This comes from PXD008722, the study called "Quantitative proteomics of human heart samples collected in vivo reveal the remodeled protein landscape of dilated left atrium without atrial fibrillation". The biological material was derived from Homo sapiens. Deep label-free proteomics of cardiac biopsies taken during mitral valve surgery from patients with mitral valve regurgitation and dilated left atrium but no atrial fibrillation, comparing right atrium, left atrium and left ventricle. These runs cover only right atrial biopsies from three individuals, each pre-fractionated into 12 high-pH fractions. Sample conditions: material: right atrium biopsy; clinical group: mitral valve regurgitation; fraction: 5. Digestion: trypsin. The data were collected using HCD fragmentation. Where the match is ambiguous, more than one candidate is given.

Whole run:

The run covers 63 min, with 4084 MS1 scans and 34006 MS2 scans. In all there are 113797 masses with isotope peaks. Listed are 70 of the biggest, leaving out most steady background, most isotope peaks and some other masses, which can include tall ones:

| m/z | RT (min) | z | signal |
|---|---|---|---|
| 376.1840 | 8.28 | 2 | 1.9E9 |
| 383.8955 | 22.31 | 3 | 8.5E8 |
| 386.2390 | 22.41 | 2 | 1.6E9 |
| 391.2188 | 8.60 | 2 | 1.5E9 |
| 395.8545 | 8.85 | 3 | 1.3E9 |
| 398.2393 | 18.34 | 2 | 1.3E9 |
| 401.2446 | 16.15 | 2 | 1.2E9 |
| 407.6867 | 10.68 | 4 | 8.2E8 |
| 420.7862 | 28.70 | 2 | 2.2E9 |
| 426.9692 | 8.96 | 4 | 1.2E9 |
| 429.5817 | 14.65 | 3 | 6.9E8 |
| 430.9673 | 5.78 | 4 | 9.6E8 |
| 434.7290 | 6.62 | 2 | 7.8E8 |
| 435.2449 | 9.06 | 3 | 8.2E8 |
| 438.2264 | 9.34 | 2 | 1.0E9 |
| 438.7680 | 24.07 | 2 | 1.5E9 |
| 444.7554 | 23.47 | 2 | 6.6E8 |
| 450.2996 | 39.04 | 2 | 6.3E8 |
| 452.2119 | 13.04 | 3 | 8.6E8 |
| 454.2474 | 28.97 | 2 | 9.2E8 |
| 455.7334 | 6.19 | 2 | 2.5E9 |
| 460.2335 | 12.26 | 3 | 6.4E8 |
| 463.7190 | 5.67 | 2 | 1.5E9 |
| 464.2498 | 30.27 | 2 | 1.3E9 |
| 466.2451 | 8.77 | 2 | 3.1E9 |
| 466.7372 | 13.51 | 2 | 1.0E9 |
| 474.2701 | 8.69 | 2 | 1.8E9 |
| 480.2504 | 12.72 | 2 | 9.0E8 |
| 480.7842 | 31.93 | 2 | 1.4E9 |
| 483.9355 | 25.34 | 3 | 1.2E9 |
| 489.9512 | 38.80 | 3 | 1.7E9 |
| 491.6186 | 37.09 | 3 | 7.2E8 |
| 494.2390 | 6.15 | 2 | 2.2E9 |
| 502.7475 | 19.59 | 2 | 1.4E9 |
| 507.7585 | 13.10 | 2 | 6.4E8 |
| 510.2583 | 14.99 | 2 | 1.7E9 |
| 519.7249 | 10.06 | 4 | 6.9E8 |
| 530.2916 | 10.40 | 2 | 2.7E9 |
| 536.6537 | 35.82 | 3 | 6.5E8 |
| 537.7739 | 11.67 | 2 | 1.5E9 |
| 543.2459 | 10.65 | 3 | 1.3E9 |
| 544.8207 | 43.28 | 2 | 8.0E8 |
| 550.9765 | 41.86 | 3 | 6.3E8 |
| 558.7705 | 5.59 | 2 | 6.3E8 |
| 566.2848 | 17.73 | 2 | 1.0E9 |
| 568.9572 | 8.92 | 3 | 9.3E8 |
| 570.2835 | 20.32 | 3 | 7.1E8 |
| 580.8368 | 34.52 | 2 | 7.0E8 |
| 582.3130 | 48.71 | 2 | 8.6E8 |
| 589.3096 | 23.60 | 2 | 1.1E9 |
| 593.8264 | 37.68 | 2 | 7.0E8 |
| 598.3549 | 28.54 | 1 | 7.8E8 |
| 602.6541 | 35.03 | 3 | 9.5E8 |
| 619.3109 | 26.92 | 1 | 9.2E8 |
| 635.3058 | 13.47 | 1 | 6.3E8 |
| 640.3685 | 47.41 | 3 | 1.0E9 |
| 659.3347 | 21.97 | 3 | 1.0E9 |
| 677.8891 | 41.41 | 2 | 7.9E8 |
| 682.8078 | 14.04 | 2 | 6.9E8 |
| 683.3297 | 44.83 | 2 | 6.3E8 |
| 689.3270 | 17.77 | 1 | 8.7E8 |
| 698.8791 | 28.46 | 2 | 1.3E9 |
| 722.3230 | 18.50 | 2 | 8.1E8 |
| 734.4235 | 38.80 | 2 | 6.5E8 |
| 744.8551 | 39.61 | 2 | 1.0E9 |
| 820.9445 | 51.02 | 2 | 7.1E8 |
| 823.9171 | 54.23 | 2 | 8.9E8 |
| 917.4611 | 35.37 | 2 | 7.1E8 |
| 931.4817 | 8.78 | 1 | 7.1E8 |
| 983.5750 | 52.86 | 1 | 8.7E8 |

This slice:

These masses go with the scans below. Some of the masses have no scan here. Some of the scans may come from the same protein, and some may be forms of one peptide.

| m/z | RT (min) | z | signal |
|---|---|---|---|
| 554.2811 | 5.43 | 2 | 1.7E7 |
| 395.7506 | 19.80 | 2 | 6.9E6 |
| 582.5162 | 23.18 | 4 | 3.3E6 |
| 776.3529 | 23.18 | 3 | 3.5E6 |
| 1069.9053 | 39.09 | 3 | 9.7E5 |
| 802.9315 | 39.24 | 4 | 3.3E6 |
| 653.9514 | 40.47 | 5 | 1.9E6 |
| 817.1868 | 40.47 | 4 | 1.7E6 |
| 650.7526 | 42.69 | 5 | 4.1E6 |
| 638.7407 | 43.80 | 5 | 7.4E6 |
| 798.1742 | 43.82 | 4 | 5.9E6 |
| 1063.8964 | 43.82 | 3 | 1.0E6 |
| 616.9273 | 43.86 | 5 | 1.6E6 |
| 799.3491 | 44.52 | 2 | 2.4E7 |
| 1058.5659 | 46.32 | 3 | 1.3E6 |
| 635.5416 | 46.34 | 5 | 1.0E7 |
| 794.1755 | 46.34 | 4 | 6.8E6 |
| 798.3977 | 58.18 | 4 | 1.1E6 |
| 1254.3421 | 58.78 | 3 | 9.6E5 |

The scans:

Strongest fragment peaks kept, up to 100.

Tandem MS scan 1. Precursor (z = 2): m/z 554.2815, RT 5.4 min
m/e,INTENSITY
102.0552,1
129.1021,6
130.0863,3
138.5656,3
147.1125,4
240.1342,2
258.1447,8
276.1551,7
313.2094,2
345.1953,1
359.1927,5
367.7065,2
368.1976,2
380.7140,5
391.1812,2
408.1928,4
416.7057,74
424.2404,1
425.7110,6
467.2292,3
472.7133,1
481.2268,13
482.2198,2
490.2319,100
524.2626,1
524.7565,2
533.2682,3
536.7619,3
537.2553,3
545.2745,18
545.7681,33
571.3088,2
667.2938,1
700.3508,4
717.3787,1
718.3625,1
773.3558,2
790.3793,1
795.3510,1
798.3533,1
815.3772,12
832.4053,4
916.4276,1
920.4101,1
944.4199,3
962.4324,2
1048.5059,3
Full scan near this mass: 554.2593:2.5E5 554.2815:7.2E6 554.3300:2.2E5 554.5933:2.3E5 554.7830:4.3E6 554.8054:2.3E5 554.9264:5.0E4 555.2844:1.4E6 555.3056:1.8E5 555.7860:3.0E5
Sequence: RRQFEDEK
Confidence: 99%
Source protein: Septin-7 (SEPTIN7, Q16181)
Marked peaks: Imm-E at 102.0552 | y1-H2O at 129.1021 | y1-NH3 at 130.0863 | y1 at 147.1125 | y2-H2O at 258.1447 | y2 at 276.1551 | b2 at 313.2094 | b5 2+ at 359.1927 | y3 at 391.1812 | b6-NH3 2+ at 408.1928 | b6 2+ at 416.7057 | b3-NH3 at 424.2404 | y7-H2O 2+ at 467.2292 | b7-NH3 2+ at 472.7133 | b7 2+ at 481.2268 | parent-H2O 2+ at 545.2745 | parent-NH3 2+ at 545.7681 | b4-NH3 at 571.3088 | y5 at 667.2938 | b5-NH3 at 700.3508 | b5 at 717.3787 | y6 at 795.3510 | b6-NH3 at 815.3772 | b6 at 832.4053 | b7-NH3 at 944.4199

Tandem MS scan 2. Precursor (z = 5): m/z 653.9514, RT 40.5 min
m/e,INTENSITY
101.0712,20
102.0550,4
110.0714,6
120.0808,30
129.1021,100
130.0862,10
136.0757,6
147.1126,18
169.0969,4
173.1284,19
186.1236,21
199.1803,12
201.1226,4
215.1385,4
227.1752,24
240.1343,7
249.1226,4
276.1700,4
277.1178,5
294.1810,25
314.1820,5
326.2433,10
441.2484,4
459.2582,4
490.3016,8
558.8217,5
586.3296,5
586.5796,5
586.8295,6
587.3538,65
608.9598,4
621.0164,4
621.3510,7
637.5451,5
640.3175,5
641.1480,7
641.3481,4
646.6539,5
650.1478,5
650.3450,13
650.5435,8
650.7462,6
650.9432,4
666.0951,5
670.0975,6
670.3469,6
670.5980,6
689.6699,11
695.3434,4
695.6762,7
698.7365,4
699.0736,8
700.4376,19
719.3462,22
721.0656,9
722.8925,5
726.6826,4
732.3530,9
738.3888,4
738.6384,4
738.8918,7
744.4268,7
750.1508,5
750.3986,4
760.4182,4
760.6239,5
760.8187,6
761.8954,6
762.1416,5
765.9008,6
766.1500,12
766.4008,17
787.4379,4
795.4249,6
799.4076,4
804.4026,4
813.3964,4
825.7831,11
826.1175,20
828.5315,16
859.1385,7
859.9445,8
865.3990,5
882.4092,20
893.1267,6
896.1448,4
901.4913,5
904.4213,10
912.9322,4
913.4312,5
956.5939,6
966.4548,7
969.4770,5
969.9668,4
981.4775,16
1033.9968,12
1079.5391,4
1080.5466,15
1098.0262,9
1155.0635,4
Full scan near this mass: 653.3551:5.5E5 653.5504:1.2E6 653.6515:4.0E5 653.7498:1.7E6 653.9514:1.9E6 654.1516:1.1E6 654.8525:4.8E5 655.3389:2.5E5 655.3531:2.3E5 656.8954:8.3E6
Sequence: GKQTM(ox)QVDEHARPQTTLEQLQKLPPVFK selected as M+2
Confidence: 98%
Source protein: 3-ketoacyl-CoA thiolase, mitochondrial (ACAA2, P42765)
Marked peaks: Imm-Q at 101.0712 | Imm-E at 102.0550 | Imm-H at 110.0714 | Imm-F at 120.0808 | y1-H2O at 129.1021 | y1-NH3 at 130.0862 | y1 at 147.1126 | b2-NH3 at 169.0969 | b2 at 186.1236 | y2-H2O at 276.1700 | y2 at 294.1810 | b3 at 314.1820 | internal PPVF at 441.2484 | y4 at 490.3016 | y5 at 587.3538 | b16 3+ at 608.9598 | b17 3+ at 646.6539 | parent-NH3 5+ at 650.1478 | parent-NH3 5+ iso1 at 650.3450 | parent-NH3 5+ iso2 at 650.5435 | parent-NH3 5+ iso3 at 650.7462 | b18 3+ at 689.6699 | y18 3+ at 698.7365 | y18 3+ iso1 at 699.0736 | y6 at 700.4376 | b19 3+ at 732.3530 | y19 3+ at 744.4268 | y20 3+ at 787.4379 | y21 3+ at 825.7831 | y21 3+ iso1 at 826.1175 | y7 at 828.5315 | b23 3+ at 893.1267 | y23 3+ at 901.4913 | b8 at 904.4213 | b16 2+ at 912.9322 | b16 2+ iso1 at 913.4312 | y8 at 956.5939 | b17 2+ at 969.4770 | b18 2+ at 1033.9968 | b19 2+ at 1098.0262

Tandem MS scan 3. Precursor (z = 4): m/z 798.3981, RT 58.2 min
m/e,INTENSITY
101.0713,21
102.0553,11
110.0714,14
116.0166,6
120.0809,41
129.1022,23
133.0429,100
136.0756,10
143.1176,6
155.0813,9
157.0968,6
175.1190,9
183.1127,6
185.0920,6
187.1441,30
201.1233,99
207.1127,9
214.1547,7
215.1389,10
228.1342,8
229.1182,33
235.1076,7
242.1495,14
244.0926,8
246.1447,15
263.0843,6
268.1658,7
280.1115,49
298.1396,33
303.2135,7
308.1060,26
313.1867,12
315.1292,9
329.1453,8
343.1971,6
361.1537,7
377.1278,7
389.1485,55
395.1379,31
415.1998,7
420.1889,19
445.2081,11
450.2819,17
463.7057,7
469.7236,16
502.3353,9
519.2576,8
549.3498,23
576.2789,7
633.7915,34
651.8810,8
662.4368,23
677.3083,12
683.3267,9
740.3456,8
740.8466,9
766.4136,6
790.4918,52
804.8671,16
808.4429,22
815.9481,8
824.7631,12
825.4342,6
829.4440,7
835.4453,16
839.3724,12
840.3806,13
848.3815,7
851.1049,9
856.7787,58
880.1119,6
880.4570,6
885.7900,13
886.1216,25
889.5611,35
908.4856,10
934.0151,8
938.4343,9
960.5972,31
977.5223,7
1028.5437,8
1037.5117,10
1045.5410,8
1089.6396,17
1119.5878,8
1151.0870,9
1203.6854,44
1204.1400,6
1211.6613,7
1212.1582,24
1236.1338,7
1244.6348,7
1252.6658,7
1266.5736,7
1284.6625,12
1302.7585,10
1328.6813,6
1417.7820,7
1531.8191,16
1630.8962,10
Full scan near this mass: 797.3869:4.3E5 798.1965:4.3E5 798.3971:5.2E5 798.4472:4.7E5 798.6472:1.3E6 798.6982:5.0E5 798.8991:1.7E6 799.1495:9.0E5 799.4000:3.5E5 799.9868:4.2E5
Sequence: DLC(cam)FSPGLM(ox)EASHVVNDVNEAVQLVFRK
Confidence: 99%
Source protein: Haloacid dehalogenase-like hydrolase domain-containing 5 (HDHD5, Q9BXW7)
Marked peaks: Imm-Q at 101.0713 | Imm-E at 102.0553 | Imm-H at 110.0714 | Imm-F at 120.0809 | y1-H2O at 129.1022 | Imm-C(cam) at 133.0429 | internal PG at 155.0813 | internal SP-CO at 157.0968 | internal SP at 185.0920 | a2 at 201.1233 | internal FS-CO at 207.1127 | internal QL-CO at 214.1547 | internal VQ at 228.1342 | b2 at 229.1182 | internal FS at 235.1076 | internal QL at 242.1495 | internal NE at 244.0926 | internal PGL at 268.1658 | internal C(cam)F-CO at 280.1115 | y2 at 303.2135 | internal C(cam)F at 308.1060 | internal VVN at 313.1867 | internal NEA at 315.1292 | internal VND at 329.1453 | a3 at 361.1537 | internal C(cam)FS-H2O at 377.1278 | b3 at 389.1485 | internal C(cam)FS at 395.1379 | internal PGLM(ox) at 415.1998 | y3 at 450.2819 | y4 at 549.3498 | y11 2+ at 651.8810 | y5 at 662.4368 | y13 2+ at 766.4136 | y6 at 790.4918 | y14 2+ at 815.9481 | y23 3+ at 856.7787 | y24 3+ at 885.7900 | y24 3+ iso1 at 886.1216 | y7 at 889.5611 | y16 2+ at 934.0151 | y8 at 960.5972 | y17 2+ at 977.5223 | y9 at 1089.6396 | y20 2+ at 1151.0870 | y10 at 1203.6854 | y22-CH4SO 2+ at 1204.1400 | y22 2+ at 1236.1338 | y23-CH4SO 2+ at 1252.6658 | y23 2+ at 1284.6625 | y11 at 1302.7585 | y12 at 1417.7820 | y13 at 1531.8191 | y14 at 1630.8962

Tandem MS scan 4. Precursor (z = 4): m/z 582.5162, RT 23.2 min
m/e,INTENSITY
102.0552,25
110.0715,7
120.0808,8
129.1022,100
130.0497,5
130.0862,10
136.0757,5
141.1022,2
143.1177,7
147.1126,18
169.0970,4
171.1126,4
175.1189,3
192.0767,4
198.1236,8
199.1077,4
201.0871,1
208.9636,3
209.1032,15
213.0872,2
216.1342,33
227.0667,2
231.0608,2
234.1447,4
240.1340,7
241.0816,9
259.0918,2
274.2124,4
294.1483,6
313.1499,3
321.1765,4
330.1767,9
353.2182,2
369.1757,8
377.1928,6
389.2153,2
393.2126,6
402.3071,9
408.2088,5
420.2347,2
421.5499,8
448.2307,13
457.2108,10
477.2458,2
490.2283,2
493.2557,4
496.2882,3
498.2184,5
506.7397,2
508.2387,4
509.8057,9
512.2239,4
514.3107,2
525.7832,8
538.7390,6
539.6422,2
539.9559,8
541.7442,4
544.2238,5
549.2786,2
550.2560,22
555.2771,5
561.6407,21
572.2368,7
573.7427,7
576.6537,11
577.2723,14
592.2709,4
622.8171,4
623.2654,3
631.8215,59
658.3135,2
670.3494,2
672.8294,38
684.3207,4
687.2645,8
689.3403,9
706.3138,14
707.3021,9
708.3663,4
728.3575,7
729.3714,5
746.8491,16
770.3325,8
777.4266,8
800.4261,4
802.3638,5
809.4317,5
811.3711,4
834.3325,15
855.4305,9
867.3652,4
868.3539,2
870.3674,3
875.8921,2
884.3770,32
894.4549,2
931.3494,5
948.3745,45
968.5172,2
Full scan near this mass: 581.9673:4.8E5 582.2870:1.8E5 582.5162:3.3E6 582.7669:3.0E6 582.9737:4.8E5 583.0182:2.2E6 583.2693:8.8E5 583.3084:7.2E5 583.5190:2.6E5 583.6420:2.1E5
Sequence: AHPAAEEEDDPDRPIEFSSSK
Confidence: 99%
Source protein: Ubiquinol-cytochrome c reductase complex assembly factor 4 (UQCC4, Q4G0I0)
Marked peaks: Imm-E at 102.0552 | Imm-H at 110.0715 | Imm-F at 120.0808 | y1-H2O at 129.1022 | y1-NH3 at 130.0862 | y1 at 147.1126 | b2 at 209.1032 | y2-H2O at 216.1342 | y2 at 234.1447 | internal PAA at 240.1340 | y3 at 321.1765 | internal PAAE at 369.1757 | b4 at 377.1928 | y4 at 408.2088 | a5 at 420.2347 | y11 3+ at 421.5499 | b5 at 448.2307 | internal RPIE at 496.2882 | internal PAAEE at 498.2184 | y9 2+ at 525.7832 | a6 at 549.2786 | y5 at 555.2771 | b6 at 577.2723 | y11-H2O 2+ at 622.8171 | y11 2+ at 631.8215 | y6 at 684.3207 | y12 2+ at 689.3403 | b7 at 706.3138 | internal PDRPIE at 708.3663 | y13 2+ at 746.8491 | y14-H2O 2+ at 802.3638 | y14 2+ at 811.3711 | y15 2+ at 875.8921 | y8 at 894.4549

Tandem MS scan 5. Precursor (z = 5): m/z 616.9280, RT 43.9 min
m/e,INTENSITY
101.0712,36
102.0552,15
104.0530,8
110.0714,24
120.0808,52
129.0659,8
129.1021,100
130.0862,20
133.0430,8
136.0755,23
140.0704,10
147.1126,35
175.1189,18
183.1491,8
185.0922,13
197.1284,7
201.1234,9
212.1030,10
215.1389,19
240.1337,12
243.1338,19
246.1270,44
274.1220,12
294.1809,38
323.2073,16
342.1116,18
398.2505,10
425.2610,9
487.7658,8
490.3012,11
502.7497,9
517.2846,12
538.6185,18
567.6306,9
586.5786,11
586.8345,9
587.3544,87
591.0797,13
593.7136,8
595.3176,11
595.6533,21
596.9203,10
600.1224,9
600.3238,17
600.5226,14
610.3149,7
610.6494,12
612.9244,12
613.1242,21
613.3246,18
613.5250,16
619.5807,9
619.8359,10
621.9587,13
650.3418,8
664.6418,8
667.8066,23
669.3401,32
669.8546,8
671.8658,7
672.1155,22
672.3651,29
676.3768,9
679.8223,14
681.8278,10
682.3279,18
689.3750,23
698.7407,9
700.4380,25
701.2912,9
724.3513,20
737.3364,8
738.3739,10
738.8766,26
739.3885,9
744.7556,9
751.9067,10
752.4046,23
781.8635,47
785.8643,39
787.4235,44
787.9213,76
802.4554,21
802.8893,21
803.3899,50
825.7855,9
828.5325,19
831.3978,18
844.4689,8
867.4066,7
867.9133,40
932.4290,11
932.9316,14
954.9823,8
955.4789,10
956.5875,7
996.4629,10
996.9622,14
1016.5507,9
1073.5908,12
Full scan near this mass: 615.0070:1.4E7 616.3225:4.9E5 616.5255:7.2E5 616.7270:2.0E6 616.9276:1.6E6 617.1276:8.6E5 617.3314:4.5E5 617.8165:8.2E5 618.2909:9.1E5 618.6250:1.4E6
Sequence: QTM(ox)QVDEHARPQTTLEQLQKLPPVFK selected as M+2
Confidence: 90%
Source protein: 3-ketoacyl-CoA thiolase, mitochondrial (ACAA2, P42765)
Marked peaks: a1 at 101.0712 | Imm-E at 102.0552 | Imm-M at 104.0530 | Imm-H at 110.0714 | Imm-F at 120.0808 | y1-H2O at 129.1021 | y1-NH3 at 130.0862 | y1 at 147.1126 | y3 2+ at 197.1284 | b2-H2O at 212.1030 | y2 at 294.1809 | y4 at 490.3012 | y5 at 587.3544 | parent-H2O 5+ at 612.9244 | parent-NH3 5+ at 613.1242 | parent-NH3 5+ iso1 at 613.3246 | parent-NH3 5+ iso2 at 613.5250 | y18 3+ at 698.7407 | y6 at 700.4380 | b6-H2O at 701.2912 | y21 3+ at 825.7855 | y7 at 828.5325 | b15-H2O 2+ at 867.9133 | b16-H2O 2+ at 932.4290 | b16-NH3 2+ at 932.9316 | y8 at 956.5875 | b17-H2O 2+ at 996.4629 | b17-NH3 2+ at 996.9622

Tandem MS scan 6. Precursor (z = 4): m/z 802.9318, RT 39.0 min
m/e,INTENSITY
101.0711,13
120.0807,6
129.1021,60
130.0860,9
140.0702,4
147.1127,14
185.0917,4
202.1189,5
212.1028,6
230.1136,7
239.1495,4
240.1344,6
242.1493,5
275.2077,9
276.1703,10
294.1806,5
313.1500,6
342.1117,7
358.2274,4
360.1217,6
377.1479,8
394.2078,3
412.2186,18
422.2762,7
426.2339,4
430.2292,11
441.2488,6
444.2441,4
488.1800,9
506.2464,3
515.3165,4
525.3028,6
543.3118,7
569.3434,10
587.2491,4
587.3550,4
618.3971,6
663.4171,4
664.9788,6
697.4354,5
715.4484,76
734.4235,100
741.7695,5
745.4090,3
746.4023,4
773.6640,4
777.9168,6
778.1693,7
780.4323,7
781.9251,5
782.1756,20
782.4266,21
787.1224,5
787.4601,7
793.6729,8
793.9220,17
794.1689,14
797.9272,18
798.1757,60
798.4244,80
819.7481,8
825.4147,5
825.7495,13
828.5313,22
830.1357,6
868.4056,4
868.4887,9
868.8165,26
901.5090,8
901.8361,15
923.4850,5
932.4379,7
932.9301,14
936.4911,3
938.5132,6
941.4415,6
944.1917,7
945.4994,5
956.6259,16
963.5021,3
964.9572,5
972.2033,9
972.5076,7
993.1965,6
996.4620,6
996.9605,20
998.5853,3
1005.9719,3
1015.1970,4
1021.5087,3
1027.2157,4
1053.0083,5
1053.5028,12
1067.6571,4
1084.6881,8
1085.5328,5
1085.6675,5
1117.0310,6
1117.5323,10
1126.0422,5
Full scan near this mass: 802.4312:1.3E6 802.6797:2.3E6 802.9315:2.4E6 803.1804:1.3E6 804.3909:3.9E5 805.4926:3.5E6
Sequence: QTM(ox)QVDEHARPQTTLEQLQKLPPVFKK selected as M+2
Confidence: 99%
Source protein: 3-ketoacyl-CoA thiolase, mitochondrial (ACAA2, P42765)
Marked peaks: a1 at 101.0711 | Imm-F at 120.0807 | y1-H2O at 129.1021 | y1-NH3 at 130.0860 | y1 at 147.1127 | a2 at 202.1189 | b2-H2O at 212.1028 | b2 at 230.1136 | internal QL at 242.1493 | y2 at 275.2077 | internal FK at 276.1703 | internal PPV at 294.1806 | b3-CH4SO at 313.1500 | y6 2+ at 358.2274 | b3-NH3 at 360.1217 | b3 at 377.1479 | y3 at 422.2762 | internal PPVF at 441.2488 | internal QTTL at 444.2441 | b4-NH3 at 488.1800 | internal PPVFK at 569.3434 | b5-NH3 at 587.2491 | y5 at 618.3971 | y11 2+ at 663.4171 | y6 at 715.4484 | y20 3+ at 787.1224 | y20 3+ iso1 at 787.4601 | parent-H2O 4+ at 797.9272 | parent-NH3 4+ at 798.1757 | parent-NH3 4+ iso1 at 798.4244 | y7 at 828.5313 | y21 3+ at 830.1357 | b15-NH3 2+ at 868.4056 | y22 3+ at 868.4887 | y22 3+ iso1 at 868.8165 | y23 3+ at 901.5090 | y23 3+ iso1 at 901.8361 | b16-H2O 2+ at 932.4379 | b16-NH3 2+ at 932.9301 | b16 2+ at 941.4415 | y24 3+ at 944.1917 | y8 at 956.6259 | y25 3+ at 993.1965 | b17-H2O 2+ at 996.4620 | b17-NH3 2+ at 996.9605 | b18-H2O 2+ at 1053.0083 | b18-NH3 2+ at 1053.5028 | y9-NH3 at 1067.6571 | y9 at 1084.6881 | b19-H2O 2+ at 1117.0310 | b19-NH3 2+ at 1117.5323 | b19 2+ at 1126.0422

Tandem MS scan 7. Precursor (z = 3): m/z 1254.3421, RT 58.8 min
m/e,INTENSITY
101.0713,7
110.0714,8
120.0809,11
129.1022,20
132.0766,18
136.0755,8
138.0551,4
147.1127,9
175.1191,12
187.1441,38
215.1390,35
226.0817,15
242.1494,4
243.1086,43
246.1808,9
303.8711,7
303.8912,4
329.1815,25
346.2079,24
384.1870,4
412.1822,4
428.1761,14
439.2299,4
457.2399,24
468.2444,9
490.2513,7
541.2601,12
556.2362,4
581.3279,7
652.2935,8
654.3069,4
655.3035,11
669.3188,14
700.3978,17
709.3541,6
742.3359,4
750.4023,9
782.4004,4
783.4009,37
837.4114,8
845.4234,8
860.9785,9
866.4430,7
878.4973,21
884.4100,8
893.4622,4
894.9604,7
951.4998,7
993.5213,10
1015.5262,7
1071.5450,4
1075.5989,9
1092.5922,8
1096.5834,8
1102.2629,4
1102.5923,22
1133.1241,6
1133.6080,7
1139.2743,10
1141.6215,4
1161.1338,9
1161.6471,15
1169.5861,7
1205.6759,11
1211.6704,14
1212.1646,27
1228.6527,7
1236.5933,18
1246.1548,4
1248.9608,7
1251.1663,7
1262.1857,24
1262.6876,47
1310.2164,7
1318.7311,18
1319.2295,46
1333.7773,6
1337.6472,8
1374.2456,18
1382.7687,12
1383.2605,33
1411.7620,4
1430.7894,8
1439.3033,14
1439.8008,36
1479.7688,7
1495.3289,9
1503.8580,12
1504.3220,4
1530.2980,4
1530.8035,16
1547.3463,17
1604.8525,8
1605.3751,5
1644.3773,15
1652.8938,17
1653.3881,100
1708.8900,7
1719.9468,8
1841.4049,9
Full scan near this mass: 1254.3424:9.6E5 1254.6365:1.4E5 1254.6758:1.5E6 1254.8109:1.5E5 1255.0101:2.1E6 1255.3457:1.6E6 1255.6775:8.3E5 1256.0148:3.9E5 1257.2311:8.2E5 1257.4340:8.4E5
Sequence: TLNQPDSQLQLTTGNGLFLSEGLKLVDKFLEDVK
Confidence: 99%
Source protein: Alpha-1-antitrypsin (SERPINA1, P01009)
Marked peaks: Imm-Q at 101.0713 | Imm-F at 120.0809 | y1-H2O at 129.1022 | y1 at 147.1127 | a2 at 187.1441 | b2 at 215.1390 | y2 at 246.1808 | b3 at 329.1815 | internal QPDS at 428.1761 | b4-H2O at 439.2299 | b4 at 457.2399 | y4 at 490.2513 | internal PDSQL at 541.2601 | b6-NH3 at 652.2935 | b6 at 669.3188 | y6 at 750.4023 | y7 at 878.4973 | b8 at 884.4100 | y8 at 993.5213 | y19 2+ at 1075.5989 | y9 at 1092.5922 | y21 2+ at 1161.1338 | y10 at 1205.6759 | y22 2+ at 1211.6704 | y22 2+ iso1 at 1212.1646 | y23 2+ at 1262.1857 | y23 2+ iso1 at 1262.6876 | y24-NH3 2+ at 1310.2164 | y24 2+ at 1318.7311 | y24 2+ iso1 at 1319.2295 | y11 at 1333.7773 | y25-NH3 2+ at 1374.2456 | y25 2+ at 1382.7687 | y25 2+ iso1 at 1383.2605 | y26-NH3 2+ at 1430.7894 | y26 2+ at 1439.3033 | y26 2+ iso1 at 1439.8008 | y30-NH3 2+ at 1644.3773 | y30 2+ at 1652.8938 | y15 at 1719.9468

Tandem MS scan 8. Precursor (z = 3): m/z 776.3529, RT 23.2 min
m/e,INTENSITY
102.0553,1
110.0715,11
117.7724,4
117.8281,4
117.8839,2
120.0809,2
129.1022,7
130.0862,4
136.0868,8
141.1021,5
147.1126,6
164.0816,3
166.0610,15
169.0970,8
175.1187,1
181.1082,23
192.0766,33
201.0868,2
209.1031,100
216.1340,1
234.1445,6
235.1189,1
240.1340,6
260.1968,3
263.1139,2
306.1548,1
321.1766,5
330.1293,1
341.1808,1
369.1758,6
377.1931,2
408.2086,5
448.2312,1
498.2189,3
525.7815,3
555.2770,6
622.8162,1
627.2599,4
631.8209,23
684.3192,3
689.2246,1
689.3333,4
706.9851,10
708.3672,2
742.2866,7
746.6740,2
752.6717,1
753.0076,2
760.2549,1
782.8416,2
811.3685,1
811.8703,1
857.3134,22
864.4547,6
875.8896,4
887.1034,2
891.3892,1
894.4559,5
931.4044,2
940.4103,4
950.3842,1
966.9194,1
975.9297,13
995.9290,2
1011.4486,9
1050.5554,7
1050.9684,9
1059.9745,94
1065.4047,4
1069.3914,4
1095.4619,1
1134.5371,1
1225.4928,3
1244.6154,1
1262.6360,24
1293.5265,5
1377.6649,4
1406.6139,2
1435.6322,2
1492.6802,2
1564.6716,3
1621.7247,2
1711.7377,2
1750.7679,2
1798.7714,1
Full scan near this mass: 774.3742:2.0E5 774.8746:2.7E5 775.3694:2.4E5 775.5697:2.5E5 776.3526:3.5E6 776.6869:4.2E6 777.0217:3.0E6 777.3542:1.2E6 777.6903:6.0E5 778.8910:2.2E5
The same neutral mass as scan 4, in a different charge state and at about the same time. Recurring here: that scan's y5, y6, y8, y9 2+, y11 2+, y12 2+, y14 2+ and y15 2+.
Sequence: AHPAAEEEDDPDRPIEFSSSK
Confidence: 99%
Source protein: Ubiquinol-cytochrome c reductase complex assembly factor 4 (UQCC4, Q4G0I0)
Marked peaks: Imm-E at 102.0553 | Imm-H at 110.0715 | Imm-F at 120.0809 | y1-H2O at 129.1022 | y1-NH3 at 130.0862 | internal PA-CO at 141.1021 | y1 at 147.1126 | internal PA at 169.0970 | a2 at 181.1082 | internal AE at 201.0868 | b2 at 209.1031 | y2-H2O at 216.1340 | y2 at 234.1445 | internal HP at 235.1189 | internal PAA at 240.1340 | b3 at 306.1548 | y3 at 321.1766 | internal AEE at 330.1293 | internal PAAE at 369.1758 | b4 at 377.1931 | y4 at 408.2086 | b5 at 448.2312 | internal PAAEE at 498.2189 | y9 2+ at 525.7815 | y5 at 555.2770 | y11-H2O 2+ at 622.8162 | internal PAAEEE at 627.2599 | y11 2+ at 631.8209 | y6 at 684.3192 | y12 2+ at 689.3333 | y19 3+ at 706.9851 | internal PDRPIE at 708.3672 | y20 3+ at 752.6717 | y20 3+ iso1 at 753.0076 | y14 2+ at 811.3685 | y14 2+ iso1 at 811.8703 | y15 2+ at 875.8896 | y8 at 894.4559 | y16-H2O 2+ at 931.4044 | y16 2+ at 940.4103 | b9 at 950.3842 | y17-H2O 2+ at 966.9194 | y17 2+ at 975.9297 | y18 2+ at 1011.4486 | y9 at 1050.5554 | y19-H2O 2+ at 1050.9684 | y19 2+ at 1059.9745 | b10 at 1065.4047 | y11-H2O at 1244.6154 | y11 at 1262.6360 | y12 at 1377.6649 | y13 at 1492.6802 | y14 at 1621.7247 | y15 at 1750.7679

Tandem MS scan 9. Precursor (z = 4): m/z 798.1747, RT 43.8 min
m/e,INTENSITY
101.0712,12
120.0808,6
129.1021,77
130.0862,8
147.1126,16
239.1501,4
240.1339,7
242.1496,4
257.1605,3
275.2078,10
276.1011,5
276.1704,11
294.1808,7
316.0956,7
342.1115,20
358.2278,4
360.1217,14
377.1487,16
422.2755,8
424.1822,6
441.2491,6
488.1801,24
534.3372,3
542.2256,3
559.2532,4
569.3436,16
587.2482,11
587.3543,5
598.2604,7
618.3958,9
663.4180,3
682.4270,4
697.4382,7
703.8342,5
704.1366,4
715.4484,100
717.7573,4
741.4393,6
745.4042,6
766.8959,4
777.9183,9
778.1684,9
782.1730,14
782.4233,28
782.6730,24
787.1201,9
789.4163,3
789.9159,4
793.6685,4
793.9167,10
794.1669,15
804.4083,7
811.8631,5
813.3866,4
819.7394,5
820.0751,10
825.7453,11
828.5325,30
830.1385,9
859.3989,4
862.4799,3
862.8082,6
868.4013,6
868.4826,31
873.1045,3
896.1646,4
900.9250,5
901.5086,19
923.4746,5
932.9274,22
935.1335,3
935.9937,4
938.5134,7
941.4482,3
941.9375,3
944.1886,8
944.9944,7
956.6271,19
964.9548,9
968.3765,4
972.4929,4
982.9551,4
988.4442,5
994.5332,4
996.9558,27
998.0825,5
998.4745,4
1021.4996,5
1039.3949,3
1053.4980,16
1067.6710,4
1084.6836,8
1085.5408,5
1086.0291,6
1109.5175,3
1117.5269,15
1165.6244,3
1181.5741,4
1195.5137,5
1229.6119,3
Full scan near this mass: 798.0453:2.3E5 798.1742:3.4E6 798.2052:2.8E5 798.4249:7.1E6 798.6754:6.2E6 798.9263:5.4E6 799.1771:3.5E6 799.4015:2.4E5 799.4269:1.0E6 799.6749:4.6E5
Sequence: (pyro)-QTM(ox)QVDEHARPQTTLEQLQKLPPVFKK
Confidence: 99%
Source protein: 3-ketoacyl-CoA thiolase, mitochondrial (ACAA2, P42765)
Marked peaks: Imm-Q at 101.0712 | Imm-F at 120.0808 | y1-H2O at 129.1021 | y1-NH3 at 130.0862 | y1 at 147.1126 | internal QL at 242.1496 | internal QK at 257.1605 | y2 at 275.2078 | internal M(ox)Q at 276.1011 | internal FK at 276.1704 | internal PPV at 294.1808 | b3-H2O at 342.1115 | y6 2+ at 358.2278 | b3 at 360.1217 | internal TM(ox)Q at 377.1487 | y3 at 422.2755 | b4-CH4SO at 424.1822 | internal PPVF at 441.2491 | b4 at 488.1801 | y9-NH3 2+ at 534.3372 | a5 at 559.2532 | internal PPVFK at 569.3436 | b5 at 587.2482 | b10 2+ at 598.2604 | y5 at 618.3958 | y11 2+ at 663.4180 | y6 at 715.4484 | y18 3+ at 717.7573 | y19 3+ at 741.4393 | parent-CH4SO 4+ at 782.1730 | parent-CH4SO 4+ iso1 at 782.4233 | parent-CH4SO 4+ iso2 at 782.6730 | y20 3+ at 787.1201 | parent-H2O 4+ at 793.6685 | parent-NH3 4+ at 793.9167 | parent-NH3 4+ iso1 at 794.1669 | b14 2+ at 811.8631 | b21 3+ at 825.7453 | y7 at 828.5325 | y21 3+ at 830.1385 | b15-H2O 2+ at 859.3989 | b15 2+ at 868.4013 | y22 3+ at 868.4826 | y23 3+ at 901.5086 | b24 3+ at 923.4746 | b16 2+ at 932.9274 | y24 3+ at 944.1886 | y8 at 956.6271 | b8 at 968.3765 | b25 3+ at 972.4929 | b17-NH3 2+ at 988.4442 | b17 2+ at 996.9558 | y17 2+ at 998.0825 | b18 2+ at 1053.4980 | y9 at 1084.6836 | b19 2+ at 1117.5269 | b20 2+ at 1181.5741 | b10 at 1195.5137 | b21-NH3 2+ at 1229.6119

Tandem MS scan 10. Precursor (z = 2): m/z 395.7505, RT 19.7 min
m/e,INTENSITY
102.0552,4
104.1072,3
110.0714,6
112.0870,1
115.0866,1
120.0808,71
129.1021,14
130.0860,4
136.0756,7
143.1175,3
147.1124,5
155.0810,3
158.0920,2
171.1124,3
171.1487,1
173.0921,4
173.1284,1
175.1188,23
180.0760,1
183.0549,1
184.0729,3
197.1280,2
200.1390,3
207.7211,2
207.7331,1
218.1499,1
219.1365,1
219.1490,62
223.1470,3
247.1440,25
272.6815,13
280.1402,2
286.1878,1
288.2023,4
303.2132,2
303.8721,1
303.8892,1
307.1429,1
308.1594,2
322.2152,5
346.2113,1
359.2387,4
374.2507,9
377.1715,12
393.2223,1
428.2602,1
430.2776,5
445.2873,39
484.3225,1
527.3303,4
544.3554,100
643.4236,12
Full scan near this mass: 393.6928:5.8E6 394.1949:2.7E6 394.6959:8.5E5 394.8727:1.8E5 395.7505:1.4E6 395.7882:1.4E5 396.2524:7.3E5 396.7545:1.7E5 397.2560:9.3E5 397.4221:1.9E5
Sequence: FVVAAKR
Confidence: 99%
Source protein: 3-ketoacyl-CoA thiolase, mitochondrial (ACAA2, P42765)
Marked peaks: Imm-R-NH3 at 112.0870 | Imm-F at 120.0808 | internal VA-CO at 143.1175 | y1-NH3 at 158.0920 | internal VA at 171.1124 | y1 at 175.1188 | internal AK at 200.1390 | a2 at 219.1490 | y4 2+ at 223.1470 | b2 at 247.1440 | y5 2+ at 272.6815 | y2-NH3 at 286.1878 | y2 at 303.2132 | y6 2+ at 322.2152 | b3 at 346.2113 | y3 at 374.2507 | y4-NH3 at 428.2602 | y4 at 445.2873 | y5-NH3 at 527.3303 | y5 at 544.3554 | y6 at 643.4236

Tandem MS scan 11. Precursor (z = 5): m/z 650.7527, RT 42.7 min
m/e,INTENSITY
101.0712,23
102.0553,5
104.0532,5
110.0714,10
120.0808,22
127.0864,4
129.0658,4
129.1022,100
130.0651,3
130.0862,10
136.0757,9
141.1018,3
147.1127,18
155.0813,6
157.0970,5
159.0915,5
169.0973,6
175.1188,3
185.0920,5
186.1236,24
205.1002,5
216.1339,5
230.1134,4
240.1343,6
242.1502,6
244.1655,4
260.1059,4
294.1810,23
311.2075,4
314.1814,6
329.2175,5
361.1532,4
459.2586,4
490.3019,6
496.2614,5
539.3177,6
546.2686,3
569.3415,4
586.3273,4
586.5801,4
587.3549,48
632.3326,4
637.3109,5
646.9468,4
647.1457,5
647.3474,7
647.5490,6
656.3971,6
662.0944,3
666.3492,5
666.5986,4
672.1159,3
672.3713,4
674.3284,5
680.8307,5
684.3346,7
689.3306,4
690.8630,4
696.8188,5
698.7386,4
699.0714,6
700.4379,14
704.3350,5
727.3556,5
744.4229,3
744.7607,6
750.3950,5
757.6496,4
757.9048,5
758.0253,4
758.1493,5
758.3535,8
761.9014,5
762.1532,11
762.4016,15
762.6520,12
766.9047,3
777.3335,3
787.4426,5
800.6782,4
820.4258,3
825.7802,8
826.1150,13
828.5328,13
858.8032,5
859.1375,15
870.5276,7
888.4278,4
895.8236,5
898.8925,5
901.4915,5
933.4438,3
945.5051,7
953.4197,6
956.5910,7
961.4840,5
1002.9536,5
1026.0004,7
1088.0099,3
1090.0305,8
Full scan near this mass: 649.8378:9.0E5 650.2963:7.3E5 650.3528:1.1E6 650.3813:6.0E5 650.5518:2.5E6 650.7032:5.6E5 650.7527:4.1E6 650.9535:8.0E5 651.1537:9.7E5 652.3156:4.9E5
Sequence: GKQTMQVDEHARPQTTLEQLQKLPPVFK selected as M+2
Confidence: 99%
Source protein: 3-ketoacyl-CoA thiolase, mitochondrial (ACAA2, P42765)
Marked peaks: Imm-Q at 101.0712 | Imm-E at 102.0553 | Imm-M at 104.0532 | Imm-H at 110.0714 | Imm-F at 120.0808 | y1-H2O at 129.1022 | y1-NH3 at 130.0862 | y1 at 147.1127 | b2-NH3 at 169.0973 | b2 at 186.1236 | y2 at 294.1810 | b3 at 314.1814 | internal QTM at 361.1532 | y4 at 490.3019 | b5 at 546.2686 | y5 at 587.3549 | parent-NH3 5+ at 646.9468 | parent-NH3 5+ iso1 at 647.1457 | parent-NH3 5+ iso2 at 647.3474 | parent-NH3 5+ iso3 at 647.5490 | b6 at 674.3284 | b18 3+ at 684.3346 | y18 3+ at 698.7386 | y18 3+ iso1 at 699.0714 | y6 at 700.4379 | y19 3+ at 744.4229 | y19 3+ iso1 at 744.7607 | y20 3+ at 787.4426 | y21 3+ at 825.7802 | y21 3+ iso1 at 826.1150 | y7 at 828.5328 | y22 3+ at 858.8032 | y22 3+ iso1 at 859.1375 | b8 at 888.4278 | y23 3+ at 901.4915 | y8 at 956.5910 | b17 2+ at 961.4840 | b18 2+ at 1026.0004 | b19 2+ at 1090.0305

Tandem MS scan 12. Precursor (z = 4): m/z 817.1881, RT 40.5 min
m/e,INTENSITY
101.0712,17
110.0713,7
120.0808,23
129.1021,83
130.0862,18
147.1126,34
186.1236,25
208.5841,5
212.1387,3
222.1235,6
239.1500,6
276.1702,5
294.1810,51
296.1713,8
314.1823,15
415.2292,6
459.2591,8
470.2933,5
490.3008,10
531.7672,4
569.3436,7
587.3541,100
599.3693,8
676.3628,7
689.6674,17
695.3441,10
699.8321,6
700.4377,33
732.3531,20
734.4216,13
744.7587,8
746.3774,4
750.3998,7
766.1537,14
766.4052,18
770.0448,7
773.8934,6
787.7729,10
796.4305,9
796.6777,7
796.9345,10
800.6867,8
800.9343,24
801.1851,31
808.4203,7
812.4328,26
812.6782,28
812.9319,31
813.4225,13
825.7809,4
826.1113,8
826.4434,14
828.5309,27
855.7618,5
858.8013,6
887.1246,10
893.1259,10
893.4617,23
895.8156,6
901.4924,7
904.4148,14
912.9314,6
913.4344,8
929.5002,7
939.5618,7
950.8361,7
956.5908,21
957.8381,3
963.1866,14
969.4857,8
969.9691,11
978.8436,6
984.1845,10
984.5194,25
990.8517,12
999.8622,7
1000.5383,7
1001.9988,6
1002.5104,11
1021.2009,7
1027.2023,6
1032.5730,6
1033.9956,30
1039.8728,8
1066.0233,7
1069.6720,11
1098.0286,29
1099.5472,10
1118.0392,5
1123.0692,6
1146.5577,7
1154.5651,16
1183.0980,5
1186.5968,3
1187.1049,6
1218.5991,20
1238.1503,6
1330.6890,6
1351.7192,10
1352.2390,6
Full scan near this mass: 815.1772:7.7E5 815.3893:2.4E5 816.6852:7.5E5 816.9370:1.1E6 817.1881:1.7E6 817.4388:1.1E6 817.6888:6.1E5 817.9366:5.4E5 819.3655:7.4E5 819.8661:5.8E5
Sequence: GKQTM(ox)QVDEHARPQTTLEQLQKLPPVFK selected as M+2
Confidence: 99%
Source protein: 3-ketoacyl-CoA thiolase, mitochondrial (ACAA2, P42765)
Marked peaks: Imm-Q at 101.0712 | Imm-H at 110.0713 | Imm-F at 120.0808 | y1-H2O at 129.1021 | y1-NH3 at 130.0862 | y1 at 147.1126 | b2 at 186.1236 | y2-H2O at 276.1702 | y2 at 294.1810 | b3-H2O at 296.1713 | b3 at 314.1823 | b4 at 415.2292 | y4 at 490.3008 | y5 at 587.3541 | y10 2+ at 599.3693 | b18 3+ at 689.6674 | y6 at 700.4377 | b19 3+ at 732.3531 | b20 3+ at 770.0448 | parent-CH4SO 4+ at 800.6867 | parent-CH4SO 4+ iso1 at 800.9343 | parent-CH4SO 4+ iso2 at 801.1851 | parent-NH3 4+ at 812.4328 | parent-NH3 4+ iso1 at 812.6782 | parent-NH3 4+ iso2 at 812.9319 | y21 3+ at 825.7809 | y21 3+ iso1 at 826.1113 | y21 3+ iso2 at 826.4434 | y7 at 828.5309 | y22 3+ at 858.8013 | b23 3+ at 893.1259 | b23 3+ iso1 at 893.4617 | y23 3+ at 901.4924 | b8 at 904.4148 | b16 2+ at 912.9314 | b16 2+ iso1 at 913.4344 | y8-NH3 at 939.5618 | y8 at 956.5908 | b25 3+ at 957.8381 | b17 2+ at 969.4857 | y25 3+ at 984.1845 | y25 3+ iso1 at 984.5194 | b26 3+ at 990.8517 | b18 2+ at 1033.9956 | b27 3+ at 1039.8728 | y9 at 1069.6720 | b19 2+ at 1098.0286 | b20 2+ at 1154.5651 | b21 2+ at 1218.5991 | y23 2+ at 1351.7192

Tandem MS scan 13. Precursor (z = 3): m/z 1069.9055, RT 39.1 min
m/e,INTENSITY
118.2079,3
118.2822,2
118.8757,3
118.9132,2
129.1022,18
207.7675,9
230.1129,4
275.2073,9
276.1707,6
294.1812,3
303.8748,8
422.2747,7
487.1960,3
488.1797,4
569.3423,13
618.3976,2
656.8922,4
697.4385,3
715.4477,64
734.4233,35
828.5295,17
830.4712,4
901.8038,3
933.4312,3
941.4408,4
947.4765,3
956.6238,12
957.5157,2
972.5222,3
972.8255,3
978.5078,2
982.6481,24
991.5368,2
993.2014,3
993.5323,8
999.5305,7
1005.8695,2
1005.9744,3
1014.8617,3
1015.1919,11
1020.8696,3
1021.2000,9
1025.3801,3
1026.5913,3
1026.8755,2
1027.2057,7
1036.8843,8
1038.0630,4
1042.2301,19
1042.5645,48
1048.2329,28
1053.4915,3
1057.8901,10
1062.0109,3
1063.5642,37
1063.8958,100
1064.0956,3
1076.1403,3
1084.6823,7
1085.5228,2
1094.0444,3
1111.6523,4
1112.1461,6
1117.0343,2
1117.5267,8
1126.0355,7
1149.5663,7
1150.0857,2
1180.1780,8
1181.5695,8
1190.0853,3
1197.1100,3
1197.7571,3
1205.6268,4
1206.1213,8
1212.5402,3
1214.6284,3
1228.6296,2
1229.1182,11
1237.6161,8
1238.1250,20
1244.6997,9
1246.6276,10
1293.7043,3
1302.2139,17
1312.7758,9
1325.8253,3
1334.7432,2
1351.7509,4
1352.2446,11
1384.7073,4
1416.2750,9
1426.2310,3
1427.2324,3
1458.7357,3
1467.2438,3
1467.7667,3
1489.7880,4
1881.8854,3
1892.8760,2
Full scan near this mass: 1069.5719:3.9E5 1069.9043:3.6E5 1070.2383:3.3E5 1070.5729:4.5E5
Sequence: QTM(ox)QVDEHARPQTTLEQLQKLPPVFKK selected as M+1
Confidence: 99%
Source protein: 3-ketoacyl-CoA thiolase, mitochondrial (ACAA2, P42765)
Marked peaks: y1-H2O at 129.1022 | b2 at 230.1129 | y2 at 275.2073 | internal FK at 276.1707 | internal PPV at 294.1812 | y3 at 422.2747 | b4-H2O at 487.1960 | b4-NH3 at 488.1797 | internal PPVFK at 569.3423 | y5 at 618.3976 | y6 at 715.4477 | y7 at 828.5295 | b16 2+ at 941.4408 | y8 at 956.6238 | y25 3+ at 993.2014 | y25 3+ iso1 at 993.5323 | y26 3+ at 1026.8755 | y26 3+ iso1 at 1027.2057 | parent-CH4SO 3+ at 1048.2329 | b18-NH3 2+ at 1053.4915 | b18 2+ at 1062.0109 | parent-H2O 3+ at 1063.5642 | parent-NH3 3+ at 1063.8958 | y18 2+ at 1076.1403 | y9 at 1084.6823 | y19 2+ at 1111.6523 | y19 2+ iso1 at 1112.1461 | b19-H2O 2+ at 1117.0343 | b19-NH3 2+ at 1117.5267 | b19 2+ at 1126.0355 | y20 2+ at 1180.1780 | b20-NH3 2+ at 1181.5695 | b20 2+ at 1190.0853 | y10 at 1197.7571 | b10 at 1212.5402 | b21-H2O 2+ at 1237.6161 | b21-NH3 2+ at 1238.1250 | y21 2+ at 1244.6997 | b21 2+ at 1246.6276 | y22-NH3 2+ at 1293.7043 | y22 2+ at 1302.2139 | y11 at 1325.8253 | y23 2+ at 1351.7509 | y23 2+ iso1 at 1352.2446 | b24-NH3 2+ at 1384.7073 | b16 at 1881.8854

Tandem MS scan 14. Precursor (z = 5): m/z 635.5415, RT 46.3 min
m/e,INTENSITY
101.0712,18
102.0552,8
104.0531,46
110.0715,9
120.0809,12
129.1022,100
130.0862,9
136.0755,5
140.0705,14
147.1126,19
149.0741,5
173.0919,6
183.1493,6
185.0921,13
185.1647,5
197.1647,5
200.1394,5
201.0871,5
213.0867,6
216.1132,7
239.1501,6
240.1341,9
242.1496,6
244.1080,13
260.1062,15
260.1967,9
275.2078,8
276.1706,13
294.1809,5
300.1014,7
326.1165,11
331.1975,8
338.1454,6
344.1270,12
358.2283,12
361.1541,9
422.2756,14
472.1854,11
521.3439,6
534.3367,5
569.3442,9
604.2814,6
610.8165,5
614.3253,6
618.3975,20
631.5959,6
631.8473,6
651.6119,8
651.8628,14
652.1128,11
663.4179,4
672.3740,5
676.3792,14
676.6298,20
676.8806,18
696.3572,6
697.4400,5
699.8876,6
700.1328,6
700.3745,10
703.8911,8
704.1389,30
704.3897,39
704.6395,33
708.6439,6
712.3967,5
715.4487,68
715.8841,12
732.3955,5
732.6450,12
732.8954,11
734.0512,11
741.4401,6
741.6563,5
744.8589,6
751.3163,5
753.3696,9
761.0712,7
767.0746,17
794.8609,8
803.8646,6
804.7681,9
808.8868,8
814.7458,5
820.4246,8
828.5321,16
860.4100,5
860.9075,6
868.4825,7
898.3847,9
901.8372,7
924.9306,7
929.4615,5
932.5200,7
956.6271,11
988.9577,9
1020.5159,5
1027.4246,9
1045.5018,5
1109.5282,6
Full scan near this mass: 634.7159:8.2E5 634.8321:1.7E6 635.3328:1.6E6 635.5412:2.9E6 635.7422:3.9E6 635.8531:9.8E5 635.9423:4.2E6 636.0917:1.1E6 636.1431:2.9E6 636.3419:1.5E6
Against scan 9, the neutral mass is about 16.00 Da lighter. Shared peaks include that scan's y5, y6, y6 2+, y7, y8, y11 2+, y19 3+ and y22 3+. Moved by the same mass, divided by the ion's charge: that scan's b3 to 344.1270, b4 to 472.1854, b14 2+ to 803.8646, b15 2+ to 860.4100, b16 2+ to 924.9306.
Sequence: (pyro)-QTMQVDEHARPQTTLEQLQKLPPVFKK
Confidence: 99%
Source protein: 3-ketoacyl-CoA thiolase, mitochondrial (ACAA2, P42765)
Marked peaks: Imm-Q at 101.0712 | Imm-E at 102.0552 | Imm-M at 104.0531 | Imm-H at 110.0715 | Imm-F at 120.0809 | y1-H2O at 129.1022 | y1-NH3 at 130.0862 | y1 at 147.1126 | a2 at 185.0921 | b2 at 213.0867 | y2 at 275.2078 | internal PPV at 294.1809 | b3-H2O at 326.1165 | internal EHA at 338.1454 | b3 at 344.1270 | y6 2+ at 358.2283 | internal TMQ at 361.1541 | y3 at 422.2756 | b4 at 472.1854 | y4 at 521.3439 | y9-NH3 2+ at 534.3367 | internal PPVFK at 569.3442 | y5 at 618.3975 | y11 2+ at 663.4179 | y6 at 715.4487 | y19 3+ at 741.4401 | b14-H2O 2+ at 794.8609 | b14 2+ at 803.8646 | y7 at 828.5321 | b15 2+ at 860.4100 | b15 2+ iso1 at 860.9075 | y22 3+ at 868.4825 | b16 2+ at 924.9306 | y8 at 956.6271 | b17 2+ at 988.9577 | b18 2+ at 1045.5018 | b19 2+ at 1109.5282
Probable co-eluting peptide: GWEFM(ox)WNER (2+), giving b2 at 244.1080 | y4 at 604.2814 | y5 at 751.3163 | y6 at 898.3847 | y7 at 1027.4246

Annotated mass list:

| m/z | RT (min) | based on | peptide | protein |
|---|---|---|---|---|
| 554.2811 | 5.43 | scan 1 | RRQFEDEK | SEPTIN7 |
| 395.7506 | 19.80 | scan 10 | FVVAAKR | ACAA2 |
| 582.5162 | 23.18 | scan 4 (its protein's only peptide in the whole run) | AHPAAEEEDDPDRPIEFSSSK | UQCC4 (rests on one peptide) |
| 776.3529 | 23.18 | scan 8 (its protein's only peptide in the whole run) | AHPAAEEEDDPDRPIEFSSSK | UQCC4 (rests on one peptide) |
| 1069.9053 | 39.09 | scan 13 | QTM(ox)QVDEHARPQTTLEQLQKLPPVFKK selected as M+1 | ACAA2 |
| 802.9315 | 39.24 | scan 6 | QTM(ox)QVDEHARPQTTLEQLQKLPPVFKK selected as M+2 | ACAA2 |
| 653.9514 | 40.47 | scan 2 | GKQTM(ox)QVDEHARPQTTLEQLQKLPPVFK selected as M+2 | ACAA2 |
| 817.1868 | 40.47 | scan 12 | GKQTM(ox)QVDEHARPQTTLEQLQKLPPVFK selected as M+2 | ACAA2 |
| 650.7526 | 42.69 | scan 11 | GKQTMQVDEHARPQTTLEQLQKLPPVFK selected as M+2 | ACAA2 |
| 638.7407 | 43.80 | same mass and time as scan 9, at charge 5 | (pyro)-QTM(ox)QVDEHARPQTTLEQLQKLPPVFKK | ACAA2 |
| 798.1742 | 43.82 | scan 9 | (pyro)-QTM(ox)QVDEHARPQTTLEQLQKLPPVFKK | ACAA2 |
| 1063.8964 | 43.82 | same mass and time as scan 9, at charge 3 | (pyro)-QTM(ox)QVDEHARPQTTLEQLQKLPPVFKK | ACAA2 |
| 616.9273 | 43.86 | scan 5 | QTM(ox)QVDEHARPQTTLEQLQKLPPVFK selected as M+2 | ACAA2 |
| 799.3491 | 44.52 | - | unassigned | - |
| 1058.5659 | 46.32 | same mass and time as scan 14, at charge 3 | (pyro)-QTMQVDEHARPQTTLEQLQKLPPVFKK | ACAA2 |
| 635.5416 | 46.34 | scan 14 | (pyro)-QTMQVDEHARPQTTLEQLQKLPPVFKK | ACAA2 |
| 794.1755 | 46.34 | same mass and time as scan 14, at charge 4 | (pyro)-QTMQVDEHARPQTTLEQLQKLPPVFKK | ACAA2 |
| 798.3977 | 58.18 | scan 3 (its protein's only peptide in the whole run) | DLC(cam)FSPGLM(ox)EASHVVNDVNEAVQLVFRK | HDHD5 (rests on one peptide) |
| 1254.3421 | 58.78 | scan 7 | TLNQPDSQLQLTTGNGLFLSEGLKLVDKFLEDVK | SERPINA1 |

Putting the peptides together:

- Scans 2, 5, 6, 9, 10, 11, 12, 13 and 14: 4 peptides of 3-ketoacyl-CoA thiolase, mitochondrial (ACAA2, P42765). These scans cover residues 8-14 and 213-241 of its 397 residues.